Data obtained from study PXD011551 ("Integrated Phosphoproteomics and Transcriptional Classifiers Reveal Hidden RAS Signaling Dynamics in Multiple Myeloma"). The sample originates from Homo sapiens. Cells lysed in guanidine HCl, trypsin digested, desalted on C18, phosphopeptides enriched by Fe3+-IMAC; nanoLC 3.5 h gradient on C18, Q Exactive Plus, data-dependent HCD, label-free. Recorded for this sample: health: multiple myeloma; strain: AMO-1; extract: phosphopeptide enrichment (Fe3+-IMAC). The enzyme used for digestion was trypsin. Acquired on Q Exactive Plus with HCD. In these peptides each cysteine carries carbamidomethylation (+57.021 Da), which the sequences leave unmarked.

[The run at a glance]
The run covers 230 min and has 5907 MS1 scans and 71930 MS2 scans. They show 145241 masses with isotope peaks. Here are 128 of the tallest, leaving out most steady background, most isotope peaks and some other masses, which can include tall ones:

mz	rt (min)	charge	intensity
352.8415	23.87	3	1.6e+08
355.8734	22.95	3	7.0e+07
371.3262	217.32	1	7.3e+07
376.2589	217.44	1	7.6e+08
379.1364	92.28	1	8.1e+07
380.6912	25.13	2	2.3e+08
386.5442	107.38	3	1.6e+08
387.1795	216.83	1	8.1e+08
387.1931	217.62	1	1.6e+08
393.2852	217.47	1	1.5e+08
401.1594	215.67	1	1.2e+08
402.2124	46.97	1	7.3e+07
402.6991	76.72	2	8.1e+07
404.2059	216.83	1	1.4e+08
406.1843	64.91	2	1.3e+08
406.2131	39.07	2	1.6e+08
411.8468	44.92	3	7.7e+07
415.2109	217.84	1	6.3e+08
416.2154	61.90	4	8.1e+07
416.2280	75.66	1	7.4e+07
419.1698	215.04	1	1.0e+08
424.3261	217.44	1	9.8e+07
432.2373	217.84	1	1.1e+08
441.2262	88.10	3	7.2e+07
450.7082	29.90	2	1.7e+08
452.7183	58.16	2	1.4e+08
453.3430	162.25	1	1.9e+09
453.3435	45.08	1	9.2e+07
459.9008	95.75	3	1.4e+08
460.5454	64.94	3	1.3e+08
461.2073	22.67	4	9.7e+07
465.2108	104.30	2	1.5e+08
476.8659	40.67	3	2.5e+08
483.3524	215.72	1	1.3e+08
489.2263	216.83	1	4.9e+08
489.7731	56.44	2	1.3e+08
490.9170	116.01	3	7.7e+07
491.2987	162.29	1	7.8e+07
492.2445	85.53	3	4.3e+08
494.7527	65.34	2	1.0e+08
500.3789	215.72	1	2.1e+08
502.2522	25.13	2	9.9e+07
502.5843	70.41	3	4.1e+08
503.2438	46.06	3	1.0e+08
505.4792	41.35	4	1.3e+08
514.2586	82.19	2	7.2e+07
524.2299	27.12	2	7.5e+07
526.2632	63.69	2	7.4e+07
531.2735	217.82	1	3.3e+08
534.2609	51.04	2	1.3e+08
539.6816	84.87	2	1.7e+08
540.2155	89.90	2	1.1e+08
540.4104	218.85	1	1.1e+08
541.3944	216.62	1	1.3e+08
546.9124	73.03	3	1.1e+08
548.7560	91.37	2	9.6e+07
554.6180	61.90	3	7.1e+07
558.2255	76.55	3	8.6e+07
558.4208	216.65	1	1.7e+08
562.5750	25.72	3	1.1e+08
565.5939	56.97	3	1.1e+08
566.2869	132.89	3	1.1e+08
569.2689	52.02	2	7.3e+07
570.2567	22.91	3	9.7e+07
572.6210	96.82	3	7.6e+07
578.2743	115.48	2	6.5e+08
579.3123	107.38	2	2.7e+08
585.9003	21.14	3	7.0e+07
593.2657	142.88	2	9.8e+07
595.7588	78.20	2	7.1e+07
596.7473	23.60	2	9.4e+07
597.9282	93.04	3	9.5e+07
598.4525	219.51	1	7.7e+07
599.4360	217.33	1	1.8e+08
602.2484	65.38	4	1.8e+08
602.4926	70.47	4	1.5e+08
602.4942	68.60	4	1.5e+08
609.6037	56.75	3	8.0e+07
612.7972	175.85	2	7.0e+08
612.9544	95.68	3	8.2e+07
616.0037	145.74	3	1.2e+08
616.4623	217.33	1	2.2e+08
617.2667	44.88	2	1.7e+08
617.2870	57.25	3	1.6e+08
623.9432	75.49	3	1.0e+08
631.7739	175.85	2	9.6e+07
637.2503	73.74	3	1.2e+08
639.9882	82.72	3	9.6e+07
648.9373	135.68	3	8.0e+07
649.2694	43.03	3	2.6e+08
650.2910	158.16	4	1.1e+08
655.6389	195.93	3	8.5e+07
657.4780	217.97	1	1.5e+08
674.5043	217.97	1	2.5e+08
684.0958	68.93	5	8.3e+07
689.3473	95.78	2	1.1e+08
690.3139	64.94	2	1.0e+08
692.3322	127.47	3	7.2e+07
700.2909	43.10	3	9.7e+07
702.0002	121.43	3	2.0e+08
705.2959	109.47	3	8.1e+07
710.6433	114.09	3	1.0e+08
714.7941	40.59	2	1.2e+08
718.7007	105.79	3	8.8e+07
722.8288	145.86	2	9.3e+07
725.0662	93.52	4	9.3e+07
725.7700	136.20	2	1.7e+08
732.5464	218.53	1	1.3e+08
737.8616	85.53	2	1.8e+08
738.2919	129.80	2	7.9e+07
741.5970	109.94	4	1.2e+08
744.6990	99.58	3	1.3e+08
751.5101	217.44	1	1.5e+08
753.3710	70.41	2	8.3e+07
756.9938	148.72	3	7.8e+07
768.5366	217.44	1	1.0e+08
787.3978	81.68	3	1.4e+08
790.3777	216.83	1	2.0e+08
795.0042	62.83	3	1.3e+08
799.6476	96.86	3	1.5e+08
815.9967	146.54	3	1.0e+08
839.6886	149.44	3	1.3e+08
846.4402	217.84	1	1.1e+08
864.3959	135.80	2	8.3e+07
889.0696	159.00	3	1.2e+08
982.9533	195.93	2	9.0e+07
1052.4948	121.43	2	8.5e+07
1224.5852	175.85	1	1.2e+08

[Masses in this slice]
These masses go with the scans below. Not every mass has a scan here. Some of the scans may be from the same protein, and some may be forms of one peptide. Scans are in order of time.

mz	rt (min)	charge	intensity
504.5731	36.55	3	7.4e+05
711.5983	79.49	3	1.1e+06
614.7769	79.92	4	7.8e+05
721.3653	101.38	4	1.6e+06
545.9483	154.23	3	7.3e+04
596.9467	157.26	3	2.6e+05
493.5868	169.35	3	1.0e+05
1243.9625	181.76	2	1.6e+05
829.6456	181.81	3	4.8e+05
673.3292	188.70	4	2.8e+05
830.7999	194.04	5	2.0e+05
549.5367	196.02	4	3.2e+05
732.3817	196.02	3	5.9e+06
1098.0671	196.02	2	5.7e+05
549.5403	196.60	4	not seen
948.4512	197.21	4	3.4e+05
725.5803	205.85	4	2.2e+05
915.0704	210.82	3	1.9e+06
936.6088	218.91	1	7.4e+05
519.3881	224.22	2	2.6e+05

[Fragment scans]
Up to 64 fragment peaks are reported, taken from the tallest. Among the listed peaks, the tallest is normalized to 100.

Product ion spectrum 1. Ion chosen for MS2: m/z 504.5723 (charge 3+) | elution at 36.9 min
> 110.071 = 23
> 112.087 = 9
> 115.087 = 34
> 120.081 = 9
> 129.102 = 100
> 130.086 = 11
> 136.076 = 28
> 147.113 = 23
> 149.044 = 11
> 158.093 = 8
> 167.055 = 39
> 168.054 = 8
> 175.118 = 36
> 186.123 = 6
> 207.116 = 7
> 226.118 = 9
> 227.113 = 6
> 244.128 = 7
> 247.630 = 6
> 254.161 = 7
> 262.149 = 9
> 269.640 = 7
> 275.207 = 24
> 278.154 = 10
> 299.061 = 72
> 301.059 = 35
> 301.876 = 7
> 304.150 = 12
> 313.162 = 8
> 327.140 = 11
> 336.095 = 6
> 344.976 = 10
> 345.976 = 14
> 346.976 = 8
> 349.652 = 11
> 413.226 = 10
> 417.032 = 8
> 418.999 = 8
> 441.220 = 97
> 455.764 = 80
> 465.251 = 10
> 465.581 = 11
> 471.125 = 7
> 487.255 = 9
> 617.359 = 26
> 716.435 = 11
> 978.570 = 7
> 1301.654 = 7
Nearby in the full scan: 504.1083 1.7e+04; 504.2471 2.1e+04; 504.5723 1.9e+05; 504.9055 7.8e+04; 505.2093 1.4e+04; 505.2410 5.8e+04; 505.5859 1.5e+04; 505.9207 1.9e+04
Plausible peptides: no reliable match

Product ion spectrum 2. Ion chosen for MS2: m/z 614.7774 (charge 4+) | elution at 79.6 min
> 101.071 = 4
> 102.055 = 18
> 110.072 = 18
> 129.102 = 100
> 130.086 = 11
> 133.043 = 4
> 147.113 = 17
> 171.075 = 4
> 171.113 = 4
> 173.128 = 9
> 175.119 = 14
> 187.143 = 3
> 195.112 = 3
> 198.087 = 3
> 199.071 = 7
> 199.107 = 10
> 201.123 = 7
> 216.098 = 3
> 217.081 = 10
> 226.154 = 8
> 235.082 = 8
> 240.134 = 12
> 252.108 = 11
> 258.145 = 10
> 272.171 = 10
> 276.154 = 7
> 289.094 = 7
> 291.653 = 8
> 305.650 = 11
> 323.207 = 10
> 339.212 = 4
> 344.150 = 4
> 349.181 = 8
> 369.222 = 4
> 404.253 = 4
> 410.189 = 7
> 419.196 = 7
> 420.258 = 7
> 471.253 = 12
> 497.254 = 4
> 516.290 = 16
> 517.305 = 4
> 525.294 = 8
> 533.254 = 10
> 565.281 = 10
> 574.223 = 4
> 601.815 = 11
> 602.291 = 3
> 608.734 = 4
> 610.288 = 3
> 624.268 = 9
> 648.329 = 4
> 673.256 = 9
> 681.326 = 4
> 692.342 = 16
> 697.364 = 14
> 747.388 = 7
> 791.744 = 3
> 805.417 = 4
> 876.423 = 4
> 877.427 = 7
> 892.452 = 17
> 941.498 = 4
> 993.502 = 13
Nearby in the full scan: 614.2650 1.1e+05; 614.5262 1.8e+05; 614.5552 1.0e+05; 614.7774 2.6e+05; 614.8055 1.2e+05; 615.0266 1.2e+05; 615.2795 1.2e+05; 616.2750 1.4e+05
Plausible peptides: {"KSEAGHASS[+79.9663]PDSEVTSLCQKEK via the M+1 peak": "more likely than not", "KSEAGHAS[+79.9663]SPDSEVTSLCQKEK via the M+1 peak": "less likely"}
The doubt is over which residue is modified.
Source protein: Zinc finger CCHC domain-containing protein 8 (ZCCHC8, Q6NZY4)
Fragment assignments, taking the likeliest candidate: y1-H2O 129.102, imm. E 102.055, imm. H 110.072, y7 892.452, y1 147.113, y5 692.342, y8 993.502, b6(2+) 305.650, y1-NH3 130.086, y2-H2O 258.145, b2-NH3 199.107, b13-H2O(2+) 673.256, b9-H3PO4(2+) 419.196, y2 276.154, b11(2+) 574.223, b12-H2O(2+) 608.734, y6 805.417, y3 404.253, imm. C(cam) 133.043, y8(2+) 497.254, imm. Q 101.071, b7 681.326, b6 610.288

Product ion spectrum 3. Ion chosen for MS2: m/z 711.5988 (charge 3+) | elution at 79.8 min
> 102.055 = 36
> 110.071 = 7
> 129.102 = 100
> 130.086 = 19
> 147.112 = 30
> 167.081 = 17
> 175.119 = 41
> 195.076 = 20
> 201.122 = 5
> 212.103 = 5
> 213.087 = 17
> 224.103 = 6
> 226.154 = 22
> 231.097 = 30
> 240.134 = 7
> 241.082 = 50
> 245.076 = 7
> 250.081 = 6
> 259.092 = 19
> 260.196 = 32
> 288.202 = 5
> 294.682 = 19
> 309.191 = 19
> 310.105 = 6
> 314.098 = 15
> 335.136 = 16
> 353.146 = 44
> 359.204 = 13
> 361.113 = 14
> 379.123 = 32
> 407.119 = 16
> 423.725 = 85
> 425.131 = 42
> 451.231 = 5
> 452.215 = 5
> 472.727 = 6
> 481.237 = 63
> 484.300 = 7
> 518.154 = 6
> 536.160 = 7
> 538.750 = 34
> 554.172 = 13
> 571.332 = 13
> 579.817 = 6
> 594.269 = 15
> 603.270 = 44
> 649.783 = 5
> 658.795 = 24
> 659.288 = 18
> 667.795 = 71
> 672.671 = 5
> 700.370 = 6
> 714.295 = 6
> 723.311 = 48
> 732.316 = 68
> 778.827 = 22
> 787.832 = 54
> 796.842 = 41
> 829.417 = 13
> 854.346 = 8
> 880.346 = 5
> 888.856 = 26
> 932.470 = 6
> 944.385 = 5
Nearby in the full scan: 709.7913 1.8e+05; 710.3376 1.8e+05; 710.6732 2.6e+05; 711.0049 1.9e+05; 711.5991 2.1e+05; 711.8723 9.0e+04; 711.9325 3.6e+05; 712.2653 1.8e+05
Plausible peptides: {"EES[+79.9663]DEEEEDDEESGRLR": "almost certain"}
Source protein: RNA-binding protein 33 (RBM33, Q96EV2)
Fragment assignments: y7(2+) 423.725, y11(2+) 667.795, y12(2+) 732.316, y8(2+) 481.237, y13-H2O(2+) 787.832, b2-H2O 241.082, y12-H2O(2+) 723.311, y10(2+) 603.270, y1 175.119, y13(2+) 796.842, a1 102.055, y9(2+) 538.750, a2 231.097, y15-H3PO4(2+) 888.856, y11-H2O(2+) 658.795, y5(2+) 294.682, b2 259.092, y11-NH3(2+) 659.288, y10-H2O(2+) 594.269, y6(2+) 359.204, y7-NH3 829.417, y5-NH3 571.332, y14(2+) 854.346, y4-NH3 484.300, internal DE 245.076, y6-NH3 700.370, y8-NH3(2+) 472.727, y2 288.202

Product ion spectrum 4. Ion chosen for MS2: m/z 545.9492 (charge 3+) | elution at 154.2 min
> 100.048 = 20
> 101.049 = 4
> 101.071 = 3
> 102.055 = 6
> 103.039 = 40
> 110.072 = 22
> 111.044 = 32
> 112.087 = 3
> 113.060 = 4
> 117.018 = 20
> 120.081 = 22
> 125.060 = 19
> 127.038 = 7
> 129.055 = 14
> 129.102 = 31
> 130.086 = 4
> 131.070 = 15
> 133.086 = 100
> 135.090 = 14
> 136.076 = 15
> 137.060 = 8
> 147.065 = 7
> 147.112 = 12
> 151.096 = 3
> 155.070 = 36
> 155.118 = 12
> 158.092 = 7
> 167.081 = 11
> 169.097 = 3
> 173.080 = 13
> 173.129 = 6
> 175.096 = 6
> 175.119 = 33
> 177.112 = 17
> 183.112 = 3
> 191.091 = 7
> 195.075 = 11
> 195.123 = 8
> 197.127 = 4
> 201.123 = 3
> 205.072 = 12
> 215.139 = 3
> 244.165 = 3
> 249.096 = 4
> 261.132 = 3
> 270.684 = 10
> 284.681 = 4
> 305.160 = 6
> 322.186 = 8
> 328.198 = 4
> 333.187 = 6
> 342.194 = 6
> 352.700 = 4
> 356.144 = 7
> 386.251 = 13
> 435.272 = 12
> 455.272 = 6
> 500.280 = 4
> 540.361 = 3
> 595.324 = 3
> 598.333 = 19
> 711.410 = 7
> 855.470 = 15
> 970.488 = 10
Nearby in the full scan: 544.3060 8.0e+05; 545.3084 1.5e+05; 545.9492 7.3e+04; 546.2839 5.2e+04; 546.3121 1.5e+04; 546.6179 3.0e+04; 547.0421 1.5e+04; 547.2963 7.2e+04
Plausible peptides: {"RTKS[+79.9663]IN[+0.9840]GSLYIFR": "highly likely"}
Source protein: Phosphatidylinositol 3,4,5-trisphosphate-dependent Rac exchanger 1 protein (PREX1, Q8TCU6)
Fragment assignments: y1 175.119, imm. F 120.081, y4 598.333, y7 855.470, imm. Y 136.076, b3 386.251, y3 435.272, y8 970.488, y2 322.186, y5 711.410, y1-NH3 158.092, y2-NH3 305.160, b6-H3PO4(2+) 342.194, b4-H3PO4 455.272, b5-H3PO4(2+) 284.681, imm. R-NH3 112.087

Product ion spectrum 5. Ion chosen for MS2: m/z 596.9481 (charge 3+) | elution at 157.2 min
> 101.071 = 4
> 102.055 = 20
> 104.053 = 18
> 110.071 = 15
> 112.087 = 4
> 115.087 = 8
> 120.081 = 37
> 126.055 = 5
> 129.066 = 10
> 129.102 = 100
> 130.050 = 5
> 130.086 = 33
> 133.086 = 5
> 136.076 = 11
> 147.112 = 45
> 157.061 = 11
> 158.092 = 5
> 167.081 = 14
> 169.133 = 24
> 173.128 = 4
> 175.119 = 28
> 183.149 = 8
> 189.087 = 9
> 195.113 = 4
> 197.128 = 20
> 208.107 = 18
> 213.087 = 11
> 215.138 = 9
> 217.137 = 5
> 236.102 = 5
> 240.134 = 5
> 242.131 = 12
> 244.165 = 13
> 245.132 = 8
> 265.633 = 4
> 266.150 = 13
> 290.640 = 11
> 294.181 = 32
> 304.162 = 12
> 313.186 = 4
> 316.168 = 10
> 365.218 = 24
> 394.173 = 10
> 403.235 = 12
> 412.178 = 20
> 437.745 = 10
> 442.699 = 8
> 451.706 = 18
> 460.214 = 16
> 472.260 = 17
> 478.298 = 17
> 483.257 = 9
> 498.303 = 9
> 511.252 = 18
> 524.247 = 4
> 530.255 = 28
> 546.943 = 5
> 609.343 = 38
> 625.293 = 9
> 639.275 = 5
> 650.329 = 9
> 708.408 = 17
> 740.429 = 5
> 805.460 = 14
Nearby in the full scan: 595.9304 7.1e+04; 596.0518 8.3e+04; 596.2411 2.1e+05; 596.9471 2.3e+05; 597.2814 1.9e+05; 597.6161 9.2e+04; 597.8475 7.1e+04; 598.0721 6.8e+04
Plausible peptides: {"EGKDVNSSS[+79.9663]PVMLAFK": "highly likely", "EGKDVNS[+79.9663]SSPVMLAFK": "less likely", "EGKDVNSS[+79.9663]SPVMLAFK": "less likely"}
The doubt is over which residue is modified.
Source protein: Translin-associated protein X (TSNAX, Q99598)
Fragment assignments, taking the likeliest candidate: y1-H2O 129.102, y1 147.112, y5 609.343, imm. F 120.081, y1-NH3 130.086, y2 294.181, y9(2+) 530.255, y3 365.218, internal PV-CO 169.133, b4-H2O 412.178, internal PV 197.128, a1 102.055, b5-H2O 511.252, imm. M 104.053, y6 708.408, y4 478.298, y7 805.460, y7(2+) 403.235, internal MLA 316.168, y8-H3PO4(2+) 437.745, b6-H2O 625.293, internal ML 245.132, internal ML-CO 217.137

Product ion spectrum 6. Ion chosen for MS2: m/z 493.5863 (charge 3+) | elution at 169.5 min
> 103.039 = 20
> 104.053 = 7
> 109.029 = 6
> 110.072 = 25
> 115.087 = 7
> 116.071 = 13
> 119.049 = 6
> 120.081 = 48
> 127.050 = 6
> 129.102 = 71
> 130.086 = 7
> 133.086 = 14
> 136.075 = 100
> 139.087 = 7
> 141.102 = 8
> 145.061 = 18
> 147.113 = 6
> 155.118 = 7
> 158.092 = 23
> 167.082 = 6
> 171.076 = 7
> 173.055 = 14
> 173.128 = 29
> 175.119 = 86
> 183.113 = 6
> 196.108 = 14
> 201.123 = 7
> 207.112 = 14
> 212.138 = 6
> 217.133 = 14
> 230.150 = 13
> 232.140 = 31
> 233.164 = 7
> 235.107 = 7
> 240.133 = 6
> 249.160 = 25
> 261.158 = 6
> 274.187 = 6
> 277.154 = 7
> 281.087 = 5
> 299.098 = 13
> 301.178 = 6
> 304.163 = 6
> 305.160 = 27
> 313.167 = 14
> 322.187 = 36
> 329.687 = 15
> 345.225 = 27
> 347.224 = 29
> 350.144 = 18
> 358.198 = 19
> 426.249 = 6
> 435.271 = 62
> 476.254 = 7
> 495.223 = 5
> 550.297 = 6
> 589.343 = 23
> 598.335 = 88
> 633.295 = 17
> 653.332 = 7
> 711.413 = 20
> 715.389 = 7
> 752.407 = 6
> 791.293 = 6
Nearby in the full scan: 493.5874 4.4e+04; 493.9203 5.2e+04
Relative to scan 4, the neutral mass is about 157.09 Da lighter. Shared peaks include that scan's y1, y2, y3, y4 and y5.
Plausible peptides: {"TKSINGS[+79.9663]LYIFR": "more likely than not", "TKS[+79.9663]INGSLYIFR": "less likely"}
The doubt is over which residue is modified.
Source protein: Phosphatidylinositol 3,4,5-trisphosphate-dependent Rac exchanger 1 protein (PREX1, Q8TCU6)
Fragment assignments, taking the likeliest candidate: imm. Y 136.075, y4 598.335, y1 175.119, y3 435.271, imm. F 120.081, y2 322.187, internal SI-CO 173.128, y2-NH3 305.160, internal LY-CO 249.160, y1-NH3 158.092, y5 711.413, b2 230.150, internal LY 277.154, internal IF-CO 233.164, internal SI 201.123, y8-H3PO4(2+) 476.254, internal IF 261.158, b2-H2O 212.138, internal SI-H2O 183.113

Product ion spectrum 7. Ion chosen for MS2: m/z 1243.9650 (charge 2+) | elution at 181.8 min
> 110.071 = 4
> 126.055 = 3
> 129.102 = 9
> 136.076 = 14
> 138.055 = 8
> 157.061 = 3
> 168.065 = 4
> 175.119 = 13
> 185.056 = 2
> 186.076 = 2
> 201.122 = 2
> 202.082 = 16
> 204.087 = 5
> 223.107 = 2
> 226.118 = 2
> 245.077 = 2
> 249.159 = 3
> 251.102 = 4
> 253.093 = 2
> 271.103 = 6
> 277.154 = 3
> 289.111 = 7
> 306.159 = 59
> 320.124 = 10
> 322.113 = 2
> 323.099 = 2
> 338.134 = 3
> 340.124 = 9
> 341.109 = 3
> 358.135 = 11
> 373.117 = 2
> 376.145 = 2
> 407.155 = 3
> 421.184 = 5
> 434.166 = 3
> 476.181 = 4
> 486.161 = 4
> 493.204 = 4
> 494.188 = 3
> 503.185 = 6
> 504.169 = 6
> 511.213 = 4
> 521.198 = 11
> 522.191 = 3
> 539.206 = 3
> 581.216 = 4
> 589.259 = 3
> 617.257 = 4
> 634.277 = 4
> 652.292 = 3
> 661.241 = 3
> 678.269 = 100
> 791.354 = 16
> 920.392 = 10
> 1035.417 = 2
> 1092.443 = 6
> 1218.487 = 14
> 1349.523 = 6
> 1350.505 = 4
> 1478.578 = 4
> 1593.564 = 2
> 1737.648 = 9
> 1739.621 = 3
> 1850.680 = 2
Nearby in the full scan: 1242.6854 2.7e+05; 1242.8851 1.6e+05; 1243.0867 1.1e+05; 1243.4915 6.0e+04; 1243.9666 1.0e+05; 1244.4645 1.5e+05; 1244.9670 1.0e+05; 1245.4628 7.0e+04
Plausible peptides: {"SNSSYLGSDEMGS[+79.9663]GDELPCDMR": "almost certain"}
Source protein: Phosphatidylinositol 3,4,5-trisphosphate-dependent Rac exchanger 1 protein (PREX1, Q8TCU6)
Fragment assignments: y5 678.269, y2 306.159, y6 791.354, b2 202.082, y11-H3PO4 1218.487, imm. Y 136.076, y1 175.119, b4-H2O 358.135, b5-H2O 521.198, internal SSY-H2O 320.124, y7 920.392, y16-H3PO4 1737.648, b3 289.111, y12-H3PO4 1349.523, b3-H2O 271.103, y9 1092.443, y3 421.184, internal SY 251.102, b6-H2O 634.277, y4 581.216, y13-H3PO4 1478.578, a5 511.213, y5-NH3 661.241, internal SSY 338.134, b5 539.206, b6 652.292, internal YL-CO 249.159, internal YL 277.154, b2-NH3 185.056, internal DE 245.077, internal PCD 373.117, b4 376.145, y8 1035.417, internal SY-CO 223.107

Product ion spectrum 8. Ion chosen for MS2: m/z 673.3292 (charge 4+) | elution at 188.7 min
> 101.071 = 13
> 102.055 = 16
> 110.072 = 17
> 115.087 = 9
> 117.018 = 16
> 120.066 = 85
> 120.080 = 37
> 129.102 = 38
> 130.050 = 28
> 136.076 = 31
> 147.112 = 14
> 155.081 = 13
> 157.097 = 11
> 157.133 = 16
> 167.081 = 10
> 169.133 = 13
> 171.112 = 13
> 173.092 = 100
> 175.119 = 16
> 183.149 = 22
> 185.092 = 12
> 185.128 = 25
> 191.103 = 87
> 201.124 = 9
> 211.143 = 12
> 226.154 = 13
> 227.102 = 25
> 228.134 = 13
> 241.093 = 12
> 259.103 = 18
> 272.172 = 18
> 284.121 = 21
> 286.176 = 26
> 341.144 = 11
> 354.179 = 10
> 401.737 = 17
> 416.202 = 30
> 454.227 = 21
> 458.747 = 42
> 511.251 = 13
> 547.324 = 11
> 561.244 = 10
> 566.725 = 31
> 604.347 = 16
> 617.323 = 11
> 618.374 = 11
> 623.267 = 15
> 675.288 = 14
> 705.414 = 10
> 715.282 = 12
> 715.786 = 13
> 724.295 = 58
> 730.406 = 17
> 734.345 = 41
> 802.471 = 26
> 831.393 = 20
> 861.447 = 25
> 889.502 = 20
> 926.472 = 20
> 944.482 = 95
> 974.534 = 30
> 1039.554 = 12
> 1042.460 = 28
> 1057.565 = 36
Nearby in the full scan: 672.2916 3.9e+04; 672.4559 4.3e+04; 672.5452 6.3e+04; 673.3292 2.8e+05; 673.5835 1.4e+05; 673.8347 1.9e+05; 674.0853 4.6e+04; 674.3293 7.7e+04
Plausible peptides: {"KRSDSSGGY[+79.9663]NLSDIIQSPSSTGLLK": "highly likely"}
Source protein: Inhibitor of Bruton tyrosine kinase (IBTK, Q9P2D0)
Fragment assignments: b13(2+) 724.295, y1-H2O 129.102, imm. Y 136.076, b10(2+) 566.725, y8 802.471, y9 889.502, y8(2+) 401.737, b11(2+) 623.267, y1 147.112, imm. Q 101.071, b13-NH3(2+) 715.786, b13-H2O(2+) 715.282, y6 618.374, y7 705.414

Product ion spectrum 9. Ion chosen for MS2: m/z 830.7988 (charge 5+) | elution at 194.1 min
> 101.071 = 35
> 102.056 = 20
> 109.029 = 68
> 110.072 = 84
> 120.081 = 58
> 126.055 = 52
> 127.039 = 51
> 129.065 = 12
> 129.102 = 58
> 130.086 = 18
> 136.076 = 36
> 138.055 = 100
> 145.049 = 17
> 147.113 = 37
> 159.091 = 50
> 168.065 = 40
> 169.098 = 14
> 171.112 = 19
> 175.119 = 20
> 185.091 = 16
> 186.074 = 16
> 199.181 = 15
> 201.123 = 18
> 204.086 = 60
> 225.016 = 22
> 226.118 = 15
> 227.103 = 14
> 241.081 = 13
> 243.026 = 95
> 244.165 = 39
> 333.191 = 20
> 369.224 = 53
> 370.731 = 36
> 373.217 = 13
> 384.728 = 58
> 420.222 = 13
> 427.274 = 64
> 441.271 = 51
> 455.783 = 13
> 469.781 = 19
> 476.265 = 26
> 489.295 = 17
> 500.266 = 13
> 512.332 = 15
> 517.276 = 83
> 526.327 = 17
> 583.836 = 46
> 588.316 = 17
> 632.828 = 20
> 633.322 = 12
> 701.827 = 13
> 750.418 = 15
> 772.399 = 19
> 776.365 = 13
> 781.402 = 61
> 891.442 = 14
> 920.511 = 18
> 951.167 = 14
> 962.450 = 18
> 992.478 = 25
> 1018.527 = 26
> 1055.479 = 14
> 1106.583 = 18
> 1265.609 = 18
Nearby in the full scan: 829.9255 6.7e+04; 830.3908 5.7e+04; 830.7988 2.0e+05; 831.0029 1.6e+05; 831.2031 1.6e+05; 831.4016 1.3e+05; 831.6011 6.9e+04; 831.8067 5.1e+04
Plausible peptides: {"FGRKPS[+79.9663]LIGLDPEQGHLNPMSYTQHCITTMAAPSWK via the M+1 peak": "highly likely", "FGRKPS[+79.9663]LIGLDPEQGHLN[+0.9840]PMSYTQHCITTMAAPSWK": "less likely"}
Either deamidation, or the instrument picked a heavier isotope.
Source protein: Phosphatidylinositol 3,4,5-trisphosphate-dependent Rac exchanger 1 protein (PREX1, Q8TCU6)
Fragment assignments, taking the likeliest candidate: imm. H 110.072, y4 517.276, b7-H3PO4(2+) 384.728, y1-H2O 129.102, imm. F 120.081, b8-H3PO4(2+) 441.271, imm. W 159.091, b11-H3PO4(2+) 583.836, y1 147.113, imm. Y 136.076, imm. Q 101.071, b9-H2O 1018.527, y9 992.478, imm. E 102.056, b11(2+) 632.828, y2 333.191, b9-H3PO4(2+) 469.781, y25(3+) 962.450, y11 1265.609, y1-NH3 130.086, b4 489.295, y5 588.316, b10-H3PO4(2+) 526.327, y8 891.442, y18(2+) 1055.479, y12(2+) 701.827, y3 420.222

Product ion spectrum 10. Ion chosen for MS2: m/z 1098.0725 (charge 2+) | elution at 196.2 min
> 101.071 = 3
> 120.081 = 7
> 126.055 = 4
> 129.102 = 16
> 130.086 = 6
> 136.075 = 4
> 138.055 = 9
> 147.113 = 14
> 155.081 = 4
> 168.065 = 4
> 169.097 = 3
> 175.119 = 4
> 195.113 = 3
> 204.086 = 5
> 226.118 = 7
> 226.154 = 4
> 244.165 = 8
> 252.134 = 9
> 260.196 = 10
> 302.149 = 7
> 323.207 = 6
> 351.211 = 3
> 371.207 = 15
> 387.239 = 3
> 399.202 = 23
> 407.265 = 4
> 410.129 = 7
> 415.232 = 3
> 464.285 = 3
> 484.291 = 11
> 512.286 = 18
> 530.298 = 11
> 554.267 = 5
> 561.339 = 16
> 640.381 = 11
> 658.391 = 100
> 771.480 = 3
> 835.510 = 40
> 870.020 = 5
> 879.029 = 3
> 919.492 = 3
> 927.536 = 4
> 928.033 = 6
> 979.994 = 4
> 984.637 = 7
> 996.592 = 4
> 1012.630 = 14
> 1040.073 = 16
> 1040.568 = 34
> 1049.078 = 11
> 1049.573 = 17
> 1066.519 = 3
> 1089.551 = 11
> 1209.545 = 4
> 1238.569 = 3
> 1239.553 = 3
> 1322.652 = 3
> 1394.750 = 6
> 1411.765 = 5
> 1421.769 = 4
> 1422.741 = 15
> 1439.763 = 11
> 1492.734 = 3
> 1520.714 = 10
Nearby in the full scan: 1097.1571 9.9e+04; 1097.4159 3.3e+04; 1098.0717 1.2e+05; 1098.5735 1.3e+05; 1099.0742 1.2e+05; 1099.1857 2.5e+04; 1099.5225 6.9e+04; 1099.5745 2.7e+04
Plausible peptides: {"QDDS[+79.9663]PPRPIIGPALPPGFIK": "almost certain"}
Source protein: GPALPP motifs-containing protein 1 (GPALPP1, Q8IXQ4)
Fragment assignments: y6 658.391, y16(2+) 835.510, internal PPGF 399.202, internal PPGFI 512.286, p-H3PO4(2+)+i 1049.573, y1-H2O 129.102, y5 561.339, y1 147.113, p-NH3(2+) 1089.551, p-H3PO4(2+) 1049.078, b14-H3PO4 1439.763, y2 260.196, b14-NH3 1520.714, internal PPG 252.134, internal GPA 226.118, internal PGF 302.149, imm. F 120.081, y18-H3PO4(2+)+i 928.033, y1-NH3 130.086, y17-H3PO4(2+) 870.020, y18-H3PO4(2+) 927.536, y3 407.265, internal GP 155.081, y10 996.592, internal PP 195.113, y4 464.285, internal PGFI 415.232, y7 771.480, internal PPR 351.211, internal PA 169.097, a1 101.071

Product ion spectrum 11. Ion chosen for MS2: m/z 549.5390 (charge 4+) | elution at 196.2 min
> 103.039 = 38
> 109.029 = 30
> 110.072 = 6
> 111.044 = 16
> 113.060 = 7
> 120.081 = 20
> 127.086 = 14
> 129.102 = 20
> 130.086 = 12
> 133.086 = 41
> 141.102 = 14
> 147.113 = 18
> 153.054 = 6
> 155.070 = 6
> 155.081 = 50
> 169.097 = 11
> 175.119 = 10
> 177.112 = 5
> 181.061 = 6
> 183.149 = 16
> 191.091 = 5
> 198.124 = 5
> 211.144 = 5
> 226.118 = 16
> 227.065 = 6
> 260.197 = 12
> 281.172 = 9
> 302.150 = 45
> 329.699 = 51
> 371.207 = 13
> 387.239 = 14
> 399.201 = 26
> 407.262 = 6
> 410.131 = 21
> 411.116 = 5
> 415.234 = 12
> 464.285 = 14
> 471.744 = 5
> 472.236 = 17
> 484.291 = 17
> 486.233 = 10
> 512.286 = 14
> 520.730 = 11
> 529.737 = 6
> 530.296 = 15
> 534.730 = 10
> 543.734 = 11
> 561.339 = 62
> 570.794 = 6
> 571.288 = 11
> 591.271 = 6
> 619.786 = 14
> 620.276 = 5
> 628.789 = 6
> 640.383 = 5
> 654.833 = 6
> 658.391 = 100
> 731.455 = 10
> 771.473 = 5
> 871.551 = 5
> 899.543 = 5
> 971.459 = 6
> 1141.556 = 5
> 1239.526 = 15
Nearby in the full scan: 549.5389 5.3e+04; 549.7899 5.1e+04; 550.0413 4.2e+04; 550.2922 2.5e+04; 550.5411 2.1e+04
Same neutral mass as scan 10, at another charge and at about the same time. Recurring here: scan 10's y1, y2, y3, y4, y5, y6 and y7.
Plausible peptides: {"QDDS[+79.9663]PPRPIIGPALPPGFIK": "highly likely"}
Source protein: GPALPP motifs-containing protein 1 (GPALPP1, Q8IXQ4)
Fragment assignments: y6 658.391, y5 561.339, y6(2+) 329.699, internal PGF 302.150, internal PPGF 399.201, y1-H2O 129.102, imm. F 120.081, y1 147.113, internal GPA 226.118, b11-NH3 1239.526, internal PPGFI 512.286, y4 464.285, b11-H2O(2+) 619.786, y2 260.197, internal PGFI 415.234, y1-NH3 130.086, b9(2+) 543.734, b9-H2O(2+) 534.730, y5(2+) 281.172, b11(2+) 628.789, b2-NH3 227.065, b10-H2O(2+) 591.271, y3 407.262, b11-NH3(2+) 620.276, y7 771.473

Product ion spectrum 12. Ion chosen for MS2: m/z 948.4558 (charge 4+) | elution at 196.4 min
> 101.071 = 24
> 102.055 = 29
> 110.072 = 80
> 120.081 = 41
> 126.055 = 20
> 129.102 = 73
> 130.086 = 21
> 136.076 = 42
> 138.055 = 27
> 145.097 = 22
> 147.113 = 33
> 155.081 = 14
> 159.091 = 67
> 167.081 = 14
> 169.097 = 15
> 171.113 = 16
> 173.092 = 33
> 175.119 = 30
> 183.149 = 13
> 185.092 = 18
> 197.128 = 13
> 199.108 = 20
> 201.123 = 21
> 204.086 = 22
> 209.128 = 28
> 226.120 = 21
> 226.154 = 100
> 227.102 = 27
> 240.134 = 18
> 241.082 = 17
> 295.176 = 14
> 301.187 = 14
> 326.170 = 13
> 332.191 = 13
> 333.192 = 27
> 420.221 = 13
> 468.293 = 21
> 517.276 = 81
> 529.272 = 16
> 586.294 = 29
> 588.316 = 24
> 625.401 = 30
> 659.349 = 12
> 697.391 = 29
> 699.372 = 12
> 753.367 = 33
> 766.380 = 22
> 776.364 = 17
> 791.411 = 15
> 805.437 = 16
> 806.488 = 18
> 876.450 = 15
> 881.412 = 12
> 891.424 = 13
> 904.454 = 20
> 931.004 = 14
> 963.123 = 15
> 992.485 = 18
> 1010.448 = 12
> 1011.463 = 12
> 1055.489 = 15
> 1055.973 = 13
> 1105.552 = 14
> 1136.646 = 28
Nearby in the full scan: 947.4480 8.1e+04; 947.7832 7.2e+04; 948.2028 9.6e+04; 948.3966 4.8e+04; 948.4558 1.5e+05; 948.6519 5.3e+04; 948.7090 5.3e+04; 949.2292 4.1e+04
Plausible peptides: {"KPS[+79.9663]LIGLDPEQGHLNPMSYTQHCITTMAAPSWK via the M+2 peak": "more likely than not", "KPS[+79.9663]LIGLDPEQGHLNPMSYTQ[+0.9840]HCITTMAAPSWK via the M+1 peak": "less likely"}
Either deamidation, or the instrument picked a heavier isotope.
Source protein: Phosphatidylinositol 3,4,5-trisphosphate-dependent Rac exchanger 1 protein (PREX1, Q8TCU6)
Fragment assignments, taking the likeliest candidate: b2 226.154, y4 517.276, imm. H 110.072, y1-H2O 129.102, imm. W 159.091, imm. Y 136.076, y1 147.113, imm. E 102.055, b2-NH3 209.128, internal PE 227.102, y2 333.192, y5 588.316, imm. Q 101.071, y1-NH3 130.086, internal PE-CO 199.108, b8 904.454, internal PS 185.092, internal AAP 240.134, y9 992.485, internal IG 171.113, internal AP 169.097, y18(2+) 1055.489, b15-H3PO4(2+) 791.411, internal PS-H2O 167.081, b3-H3PO4 295.176, internal LDP 326.170, y3 420.221, y6 659.349

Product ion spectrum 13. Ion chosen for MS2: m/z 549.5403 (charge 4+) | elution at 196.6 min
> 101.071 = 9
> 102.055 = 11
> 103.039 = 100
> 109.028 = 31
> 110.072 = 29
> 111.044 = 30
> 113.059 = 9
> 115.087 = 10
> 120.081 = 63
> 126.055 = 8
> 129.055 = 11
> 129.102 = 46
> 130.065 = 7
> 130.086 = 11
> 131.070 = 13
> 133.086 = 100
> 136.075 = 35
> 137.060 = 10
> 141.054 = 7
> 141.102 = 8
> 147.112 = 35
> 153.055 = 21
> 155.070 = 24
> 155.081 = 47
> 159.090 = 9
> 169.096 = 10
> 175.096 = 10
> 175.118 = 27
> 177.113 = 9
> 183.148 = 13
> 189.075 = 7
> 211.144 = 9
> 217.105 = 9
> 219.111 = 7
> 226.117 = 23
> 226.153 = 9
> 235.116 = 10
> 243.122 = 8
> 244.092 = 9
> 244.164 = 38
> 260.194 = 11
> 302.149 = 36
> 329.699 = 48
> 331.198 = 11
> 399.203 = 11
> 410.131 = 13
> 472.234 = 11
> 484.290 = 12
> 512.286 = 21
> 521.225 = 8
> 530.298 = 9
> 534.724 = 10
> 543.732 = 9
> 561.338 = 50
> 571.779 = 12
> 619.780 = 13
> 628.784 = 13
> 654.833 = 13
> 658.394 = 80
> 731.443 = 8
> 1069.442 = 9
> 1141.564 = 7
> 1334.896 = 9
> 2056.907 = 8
The same neutral mass as scan 10, in a different charge state and at about the same time. Shared peaks include that scan's y1, y2, y5 and y6.
Plausible peptides: {"QDDS[+79.9663]PPRPIIGPALPPGFIK": "highly likely"}
Source protein: GPALPP motifs-containing protein 1 (GPALPP1, Q8IXQ4)
Fragment assignments: y6 658.394, imm. F 120.081, y5 561.338, y6(2+) 329.699, y1-H2O 129.102, internal PGF 302.149, y1 147.112, internal GPA 226.117, internal PPGFI 512.286, b11-H2O(2+) 619.780, b11(2+) 628.784, internal PPGF 399.203, y1-NH3 130.086, y2 260.194, b9-H2O(2+) 534.724, a1 101.071, b9(2+) 543.732, b2 244.092

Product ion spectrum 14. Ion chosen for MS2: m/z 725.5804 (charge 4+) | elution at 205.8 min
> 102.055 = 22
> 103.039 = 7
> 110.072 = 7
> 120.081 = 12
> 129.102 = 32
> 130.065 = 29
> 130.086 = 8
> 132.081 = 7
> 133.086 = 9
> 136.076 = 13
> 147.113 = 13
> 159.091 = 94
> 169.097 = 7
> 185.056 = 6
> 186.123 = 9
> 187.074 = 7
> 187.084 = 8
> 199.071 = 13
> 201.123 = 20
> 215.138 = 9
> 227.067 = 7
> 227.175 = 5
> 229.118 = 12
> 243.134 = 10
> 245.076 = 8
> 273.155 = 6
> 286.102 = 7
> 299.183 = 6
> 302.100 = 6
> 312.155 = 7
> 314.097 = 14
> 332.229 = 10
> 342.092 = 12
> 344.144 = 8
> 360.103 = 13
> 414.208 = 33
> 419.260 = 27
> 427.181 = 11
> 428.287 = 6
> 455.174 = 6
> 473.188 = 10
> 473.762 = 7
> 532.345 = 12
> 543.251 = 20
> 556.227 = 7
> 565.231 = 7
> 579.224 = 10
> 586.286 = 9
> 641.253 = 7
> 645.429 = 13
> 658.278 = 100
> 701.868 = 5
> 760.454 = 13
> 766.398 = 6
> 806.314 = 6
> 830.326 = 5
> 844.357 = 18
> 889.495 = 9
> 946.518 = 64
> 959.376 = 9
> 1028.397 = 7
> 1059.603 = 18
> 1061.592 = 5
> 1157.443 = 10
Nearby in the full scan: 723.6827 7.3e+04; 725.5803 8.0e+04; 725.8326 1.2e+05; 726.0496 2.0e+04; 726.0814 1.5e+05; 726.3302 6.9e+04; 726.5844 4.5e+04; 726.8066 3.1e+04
Plausible peptides: {"RAADEDWDS[+79.9663]ELEDDLLGEDLLSGKK": "almost certain"}
Source protein: RNA-binding protein 33 (RBM33, Q96EV2)
Fragment assignments: b6 658.278, imm. W 159.091, y9 946.518, b4 414.208, y1-H2O 129.102, y4 419.260, imm. E 102.055, internal LS 201.123, b5 543.251, y10 1059.603, b7 844.357, y6 645.429, y1 147.113, internal DED 360.103, y7 760.454, internal DED-H2O 342.092, internal DL 229.118, y5 532.345, b10-H3PO4(2+) 579.224, internal EL 243.134, b10-H3PO4 1157.443, internal LEDD 473.188, y3 332.229, b8 959.376, internal EL-CO 215.138, internal GK 186.123, y8 889.495, y1-NH3 130.086, internal DDL 344.144, internal DE 245.076, b9-H3PO4 1028.397, y9(2+) 473.762, internal DE-H2O 227.067, b6-NH3 641.253, internal GED 302.100, internal SGK 273.155, b3 299.183, y14(2+) 766.398, y13(2+) 701.868, internal LL 227.175

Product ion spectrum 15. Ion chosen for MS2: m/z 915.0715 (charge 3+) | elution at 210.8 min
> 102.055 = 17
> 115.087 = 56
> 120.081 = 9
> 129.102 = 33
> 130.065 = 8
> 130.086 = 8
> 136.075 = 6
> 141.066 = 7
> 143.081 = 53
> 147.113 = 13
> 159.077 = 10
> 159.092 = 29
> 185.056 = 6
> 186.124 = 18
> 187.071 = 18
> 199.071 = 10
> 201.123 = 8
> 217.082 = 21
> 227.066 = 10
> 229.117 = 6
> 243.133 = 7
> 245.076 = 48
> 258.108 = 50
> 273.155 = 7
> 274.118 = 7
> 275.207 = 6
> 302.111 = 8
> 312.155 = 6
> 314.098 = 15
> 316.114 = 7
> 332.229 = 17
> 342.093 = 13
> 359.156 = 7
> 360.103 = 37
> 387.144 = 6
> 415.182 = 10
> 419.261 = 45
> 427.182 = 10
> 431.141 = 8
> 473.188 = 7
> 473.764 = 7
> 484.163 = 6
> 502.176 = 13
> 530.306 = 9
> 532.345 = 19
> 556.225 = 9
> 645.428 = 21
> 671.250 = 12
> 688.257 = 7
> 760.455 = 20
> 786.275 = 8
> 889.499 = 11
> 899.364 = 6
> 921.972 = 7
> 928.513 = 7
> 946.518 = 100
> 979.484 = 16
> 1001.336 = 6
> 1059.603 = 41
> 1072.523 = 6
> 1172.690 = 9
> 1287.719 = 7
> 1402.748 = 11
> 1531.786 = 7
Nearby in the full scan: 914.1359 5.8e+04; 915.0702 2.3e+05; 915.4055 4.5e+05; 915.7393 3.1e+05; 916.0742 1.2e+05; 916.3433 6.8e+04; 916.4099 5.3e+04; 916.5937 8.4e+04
Relative to scan 14, the neutral mass is about 156.10 Da lighter. The peaks in common include scan 14's y4, y5, y6, y7, y8, y9, y9(2+) and y10. Moved by the same mass: scan 14's b3 to 143.081 (b2 here), b4 to 258.108 (b3 here), b6 to 502.176 (b5 here), b7 to 688.257 (b6 here).
Plausible peptides: {"AADEDWDS[+79.9663]ELEDDLLGEDLLSGKK": "almost certain"}
Source protein: RNA-binding protein 33 (RBM33, Q96EV2)
Fragment assignments: y9 946.518, a2 115.087, b2 143.081, b3 258.108, internal DE 245.076, y4 419.261, y10 1059.603, internal DED 360.103, y1-H2O 129.102, imm. W 159.092, y6 645.428, internal DE-CO 217.082, y7 760.455, y5 532.345, internal GK 186.124, internal AD 187.071, y3 332.229, imm. E 102.055, y18-H3PO4(2+) 979.484, b5 502.176, y1 147.113, internal DED-H2O 342.093, y8 889.499, y13 1402.748, internal DE-H2O 227.066, internal LGED 415.182, internal AD-CO 159.077, y11 1172.690, y10(2+) 530.306, internal LS 201.123, internal DW 302.111, internal ADED 431.141, y1-NH3 130.086, internal EL 243.133, y12 1287.719, y9(2+) 473.764, internal LEDD 473.188, y9-H2O 928.513, y14 1531.786, b6 688.257, internal DW-CO 274.118, internal ADE 316.114, internal SGK 273.155, y17-H3PO4(2+) 921.972, internal DL 229.117, b5-H2O 484.163, y2 275.207, y19-H3PO4(2+) 1072.523

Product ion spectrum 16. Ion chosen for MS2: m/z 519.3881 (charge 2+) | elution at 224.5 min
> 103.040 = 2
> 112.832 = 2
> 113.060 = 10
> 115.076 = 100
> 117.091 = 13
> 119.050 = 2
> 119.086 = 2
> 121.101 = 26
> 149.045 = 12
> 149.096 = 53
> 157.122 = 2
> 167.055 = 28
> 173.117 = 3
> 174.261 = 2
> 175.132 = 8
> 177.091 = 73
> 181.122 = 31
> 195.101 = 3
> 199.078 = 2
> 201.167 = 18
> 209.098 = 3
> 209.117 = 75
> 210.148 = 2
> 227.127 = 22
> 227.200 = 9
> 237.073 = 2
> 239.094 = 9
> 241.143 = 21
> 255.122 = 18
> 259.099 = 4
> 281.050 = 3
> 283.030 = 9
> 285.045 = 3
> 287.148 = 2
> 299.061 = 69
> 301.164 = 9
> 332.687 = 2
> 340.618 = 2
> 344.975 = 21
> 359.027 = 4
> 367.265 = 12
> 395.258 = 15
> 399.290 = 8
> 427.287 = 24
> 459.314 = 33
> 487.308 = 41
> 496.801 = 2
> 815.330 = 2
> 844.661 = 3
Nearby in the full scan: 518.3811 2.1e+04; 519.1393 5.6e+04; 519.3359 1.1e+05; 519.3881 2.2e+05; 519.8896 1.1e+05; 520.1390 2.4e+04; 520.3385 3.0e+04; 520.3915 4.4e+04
Plausible peptides: no reliable match

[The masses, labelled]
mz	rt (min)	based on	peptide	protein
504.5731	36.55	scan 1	not assigned	-
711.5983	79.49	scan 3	EES[+79.9663]DEEEEDDEESGRLR	RBM33
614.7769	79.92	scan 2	KSEAGHASS[+79.9663]PDSEVTSLCQKEK via the M+1 peak (site uncertain)	ZCCHC8
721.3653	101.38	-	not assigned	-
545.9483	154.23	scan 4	RTKS[+79.9663]IN[+0.9840]GSLYIFR	PREX1
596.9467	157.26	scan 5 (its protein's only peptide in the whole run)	EGKDVNSSS[+79.9663]PVMLAFK (site uncertain)	TSNAX (rests on one peptide)
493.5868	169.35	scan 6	TKSINGS[+79.9663]LYIFR (site uncertain)	PREX1
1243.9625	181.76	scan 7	SNSSYLGSDEMGS[+79.9663]GDELPCDMR	PREX1
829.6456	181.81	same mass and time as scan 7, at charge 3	SNSSYLGSDEMGS[+79.9663]GDELPCDMR	PREX1
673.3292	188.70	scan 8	KRSDSSGGY[+79.9663]NLSDIIQSPSSTGLLK	IBTK
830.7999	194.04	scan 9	FGRKPS[+79.9663]LIGLDPEQGHLNPMSYTQHCITTMAAPSWK via the M+1 peak	PREX1
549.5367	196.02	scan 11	QDDS[+79.9663]PPRPIIGPALPPGFIK	GPALPP1
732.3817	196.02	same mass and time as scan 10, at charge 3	QDDS[+79.9663]PPRPIIGPALPPGFIK	GPALPP1
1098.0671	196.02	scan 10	QDDS[+79.9663]PPRPIIGPALPPGFIK	GPALPP1
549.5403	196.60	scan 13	QDDS[+79.9663]PPRPIIGPALPPGFIK	GPALPP1
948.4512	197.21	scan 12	KPS[+79.9663]LIGLDPEQGHLNPMSYTQHCITTMAAPSWK via the M+2 peak (uncertain)	PREX1
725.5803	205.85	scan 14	RAADEDWDS[+79.9663]ELEDDLLGEDLLSGKK	RBM33
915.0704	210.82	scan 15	AADEDWDS[+79.9663]ELEDDLLGEDLLSGKK	RBM33
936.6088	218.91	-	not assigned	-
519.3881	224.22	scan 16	not assigned	-

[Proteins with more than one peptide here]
- Scans 3, 14 and 15: 3 peptides of RNA-binding protein 33 (RBM33, Q96EV2). These scans cover residues 33-57 and 203-219 of its 1170 residues.
- Scans 4, 6, 7, 9 and 12: 5 peptides of Phosphatidylinositol 3,4,5-trisphosphate-dependent Rac exchanger 1 protein (PREX1, Q8TCU6). These scans cover residues 316-328, 996-1031 and 1188-1209 of its 1659 residues.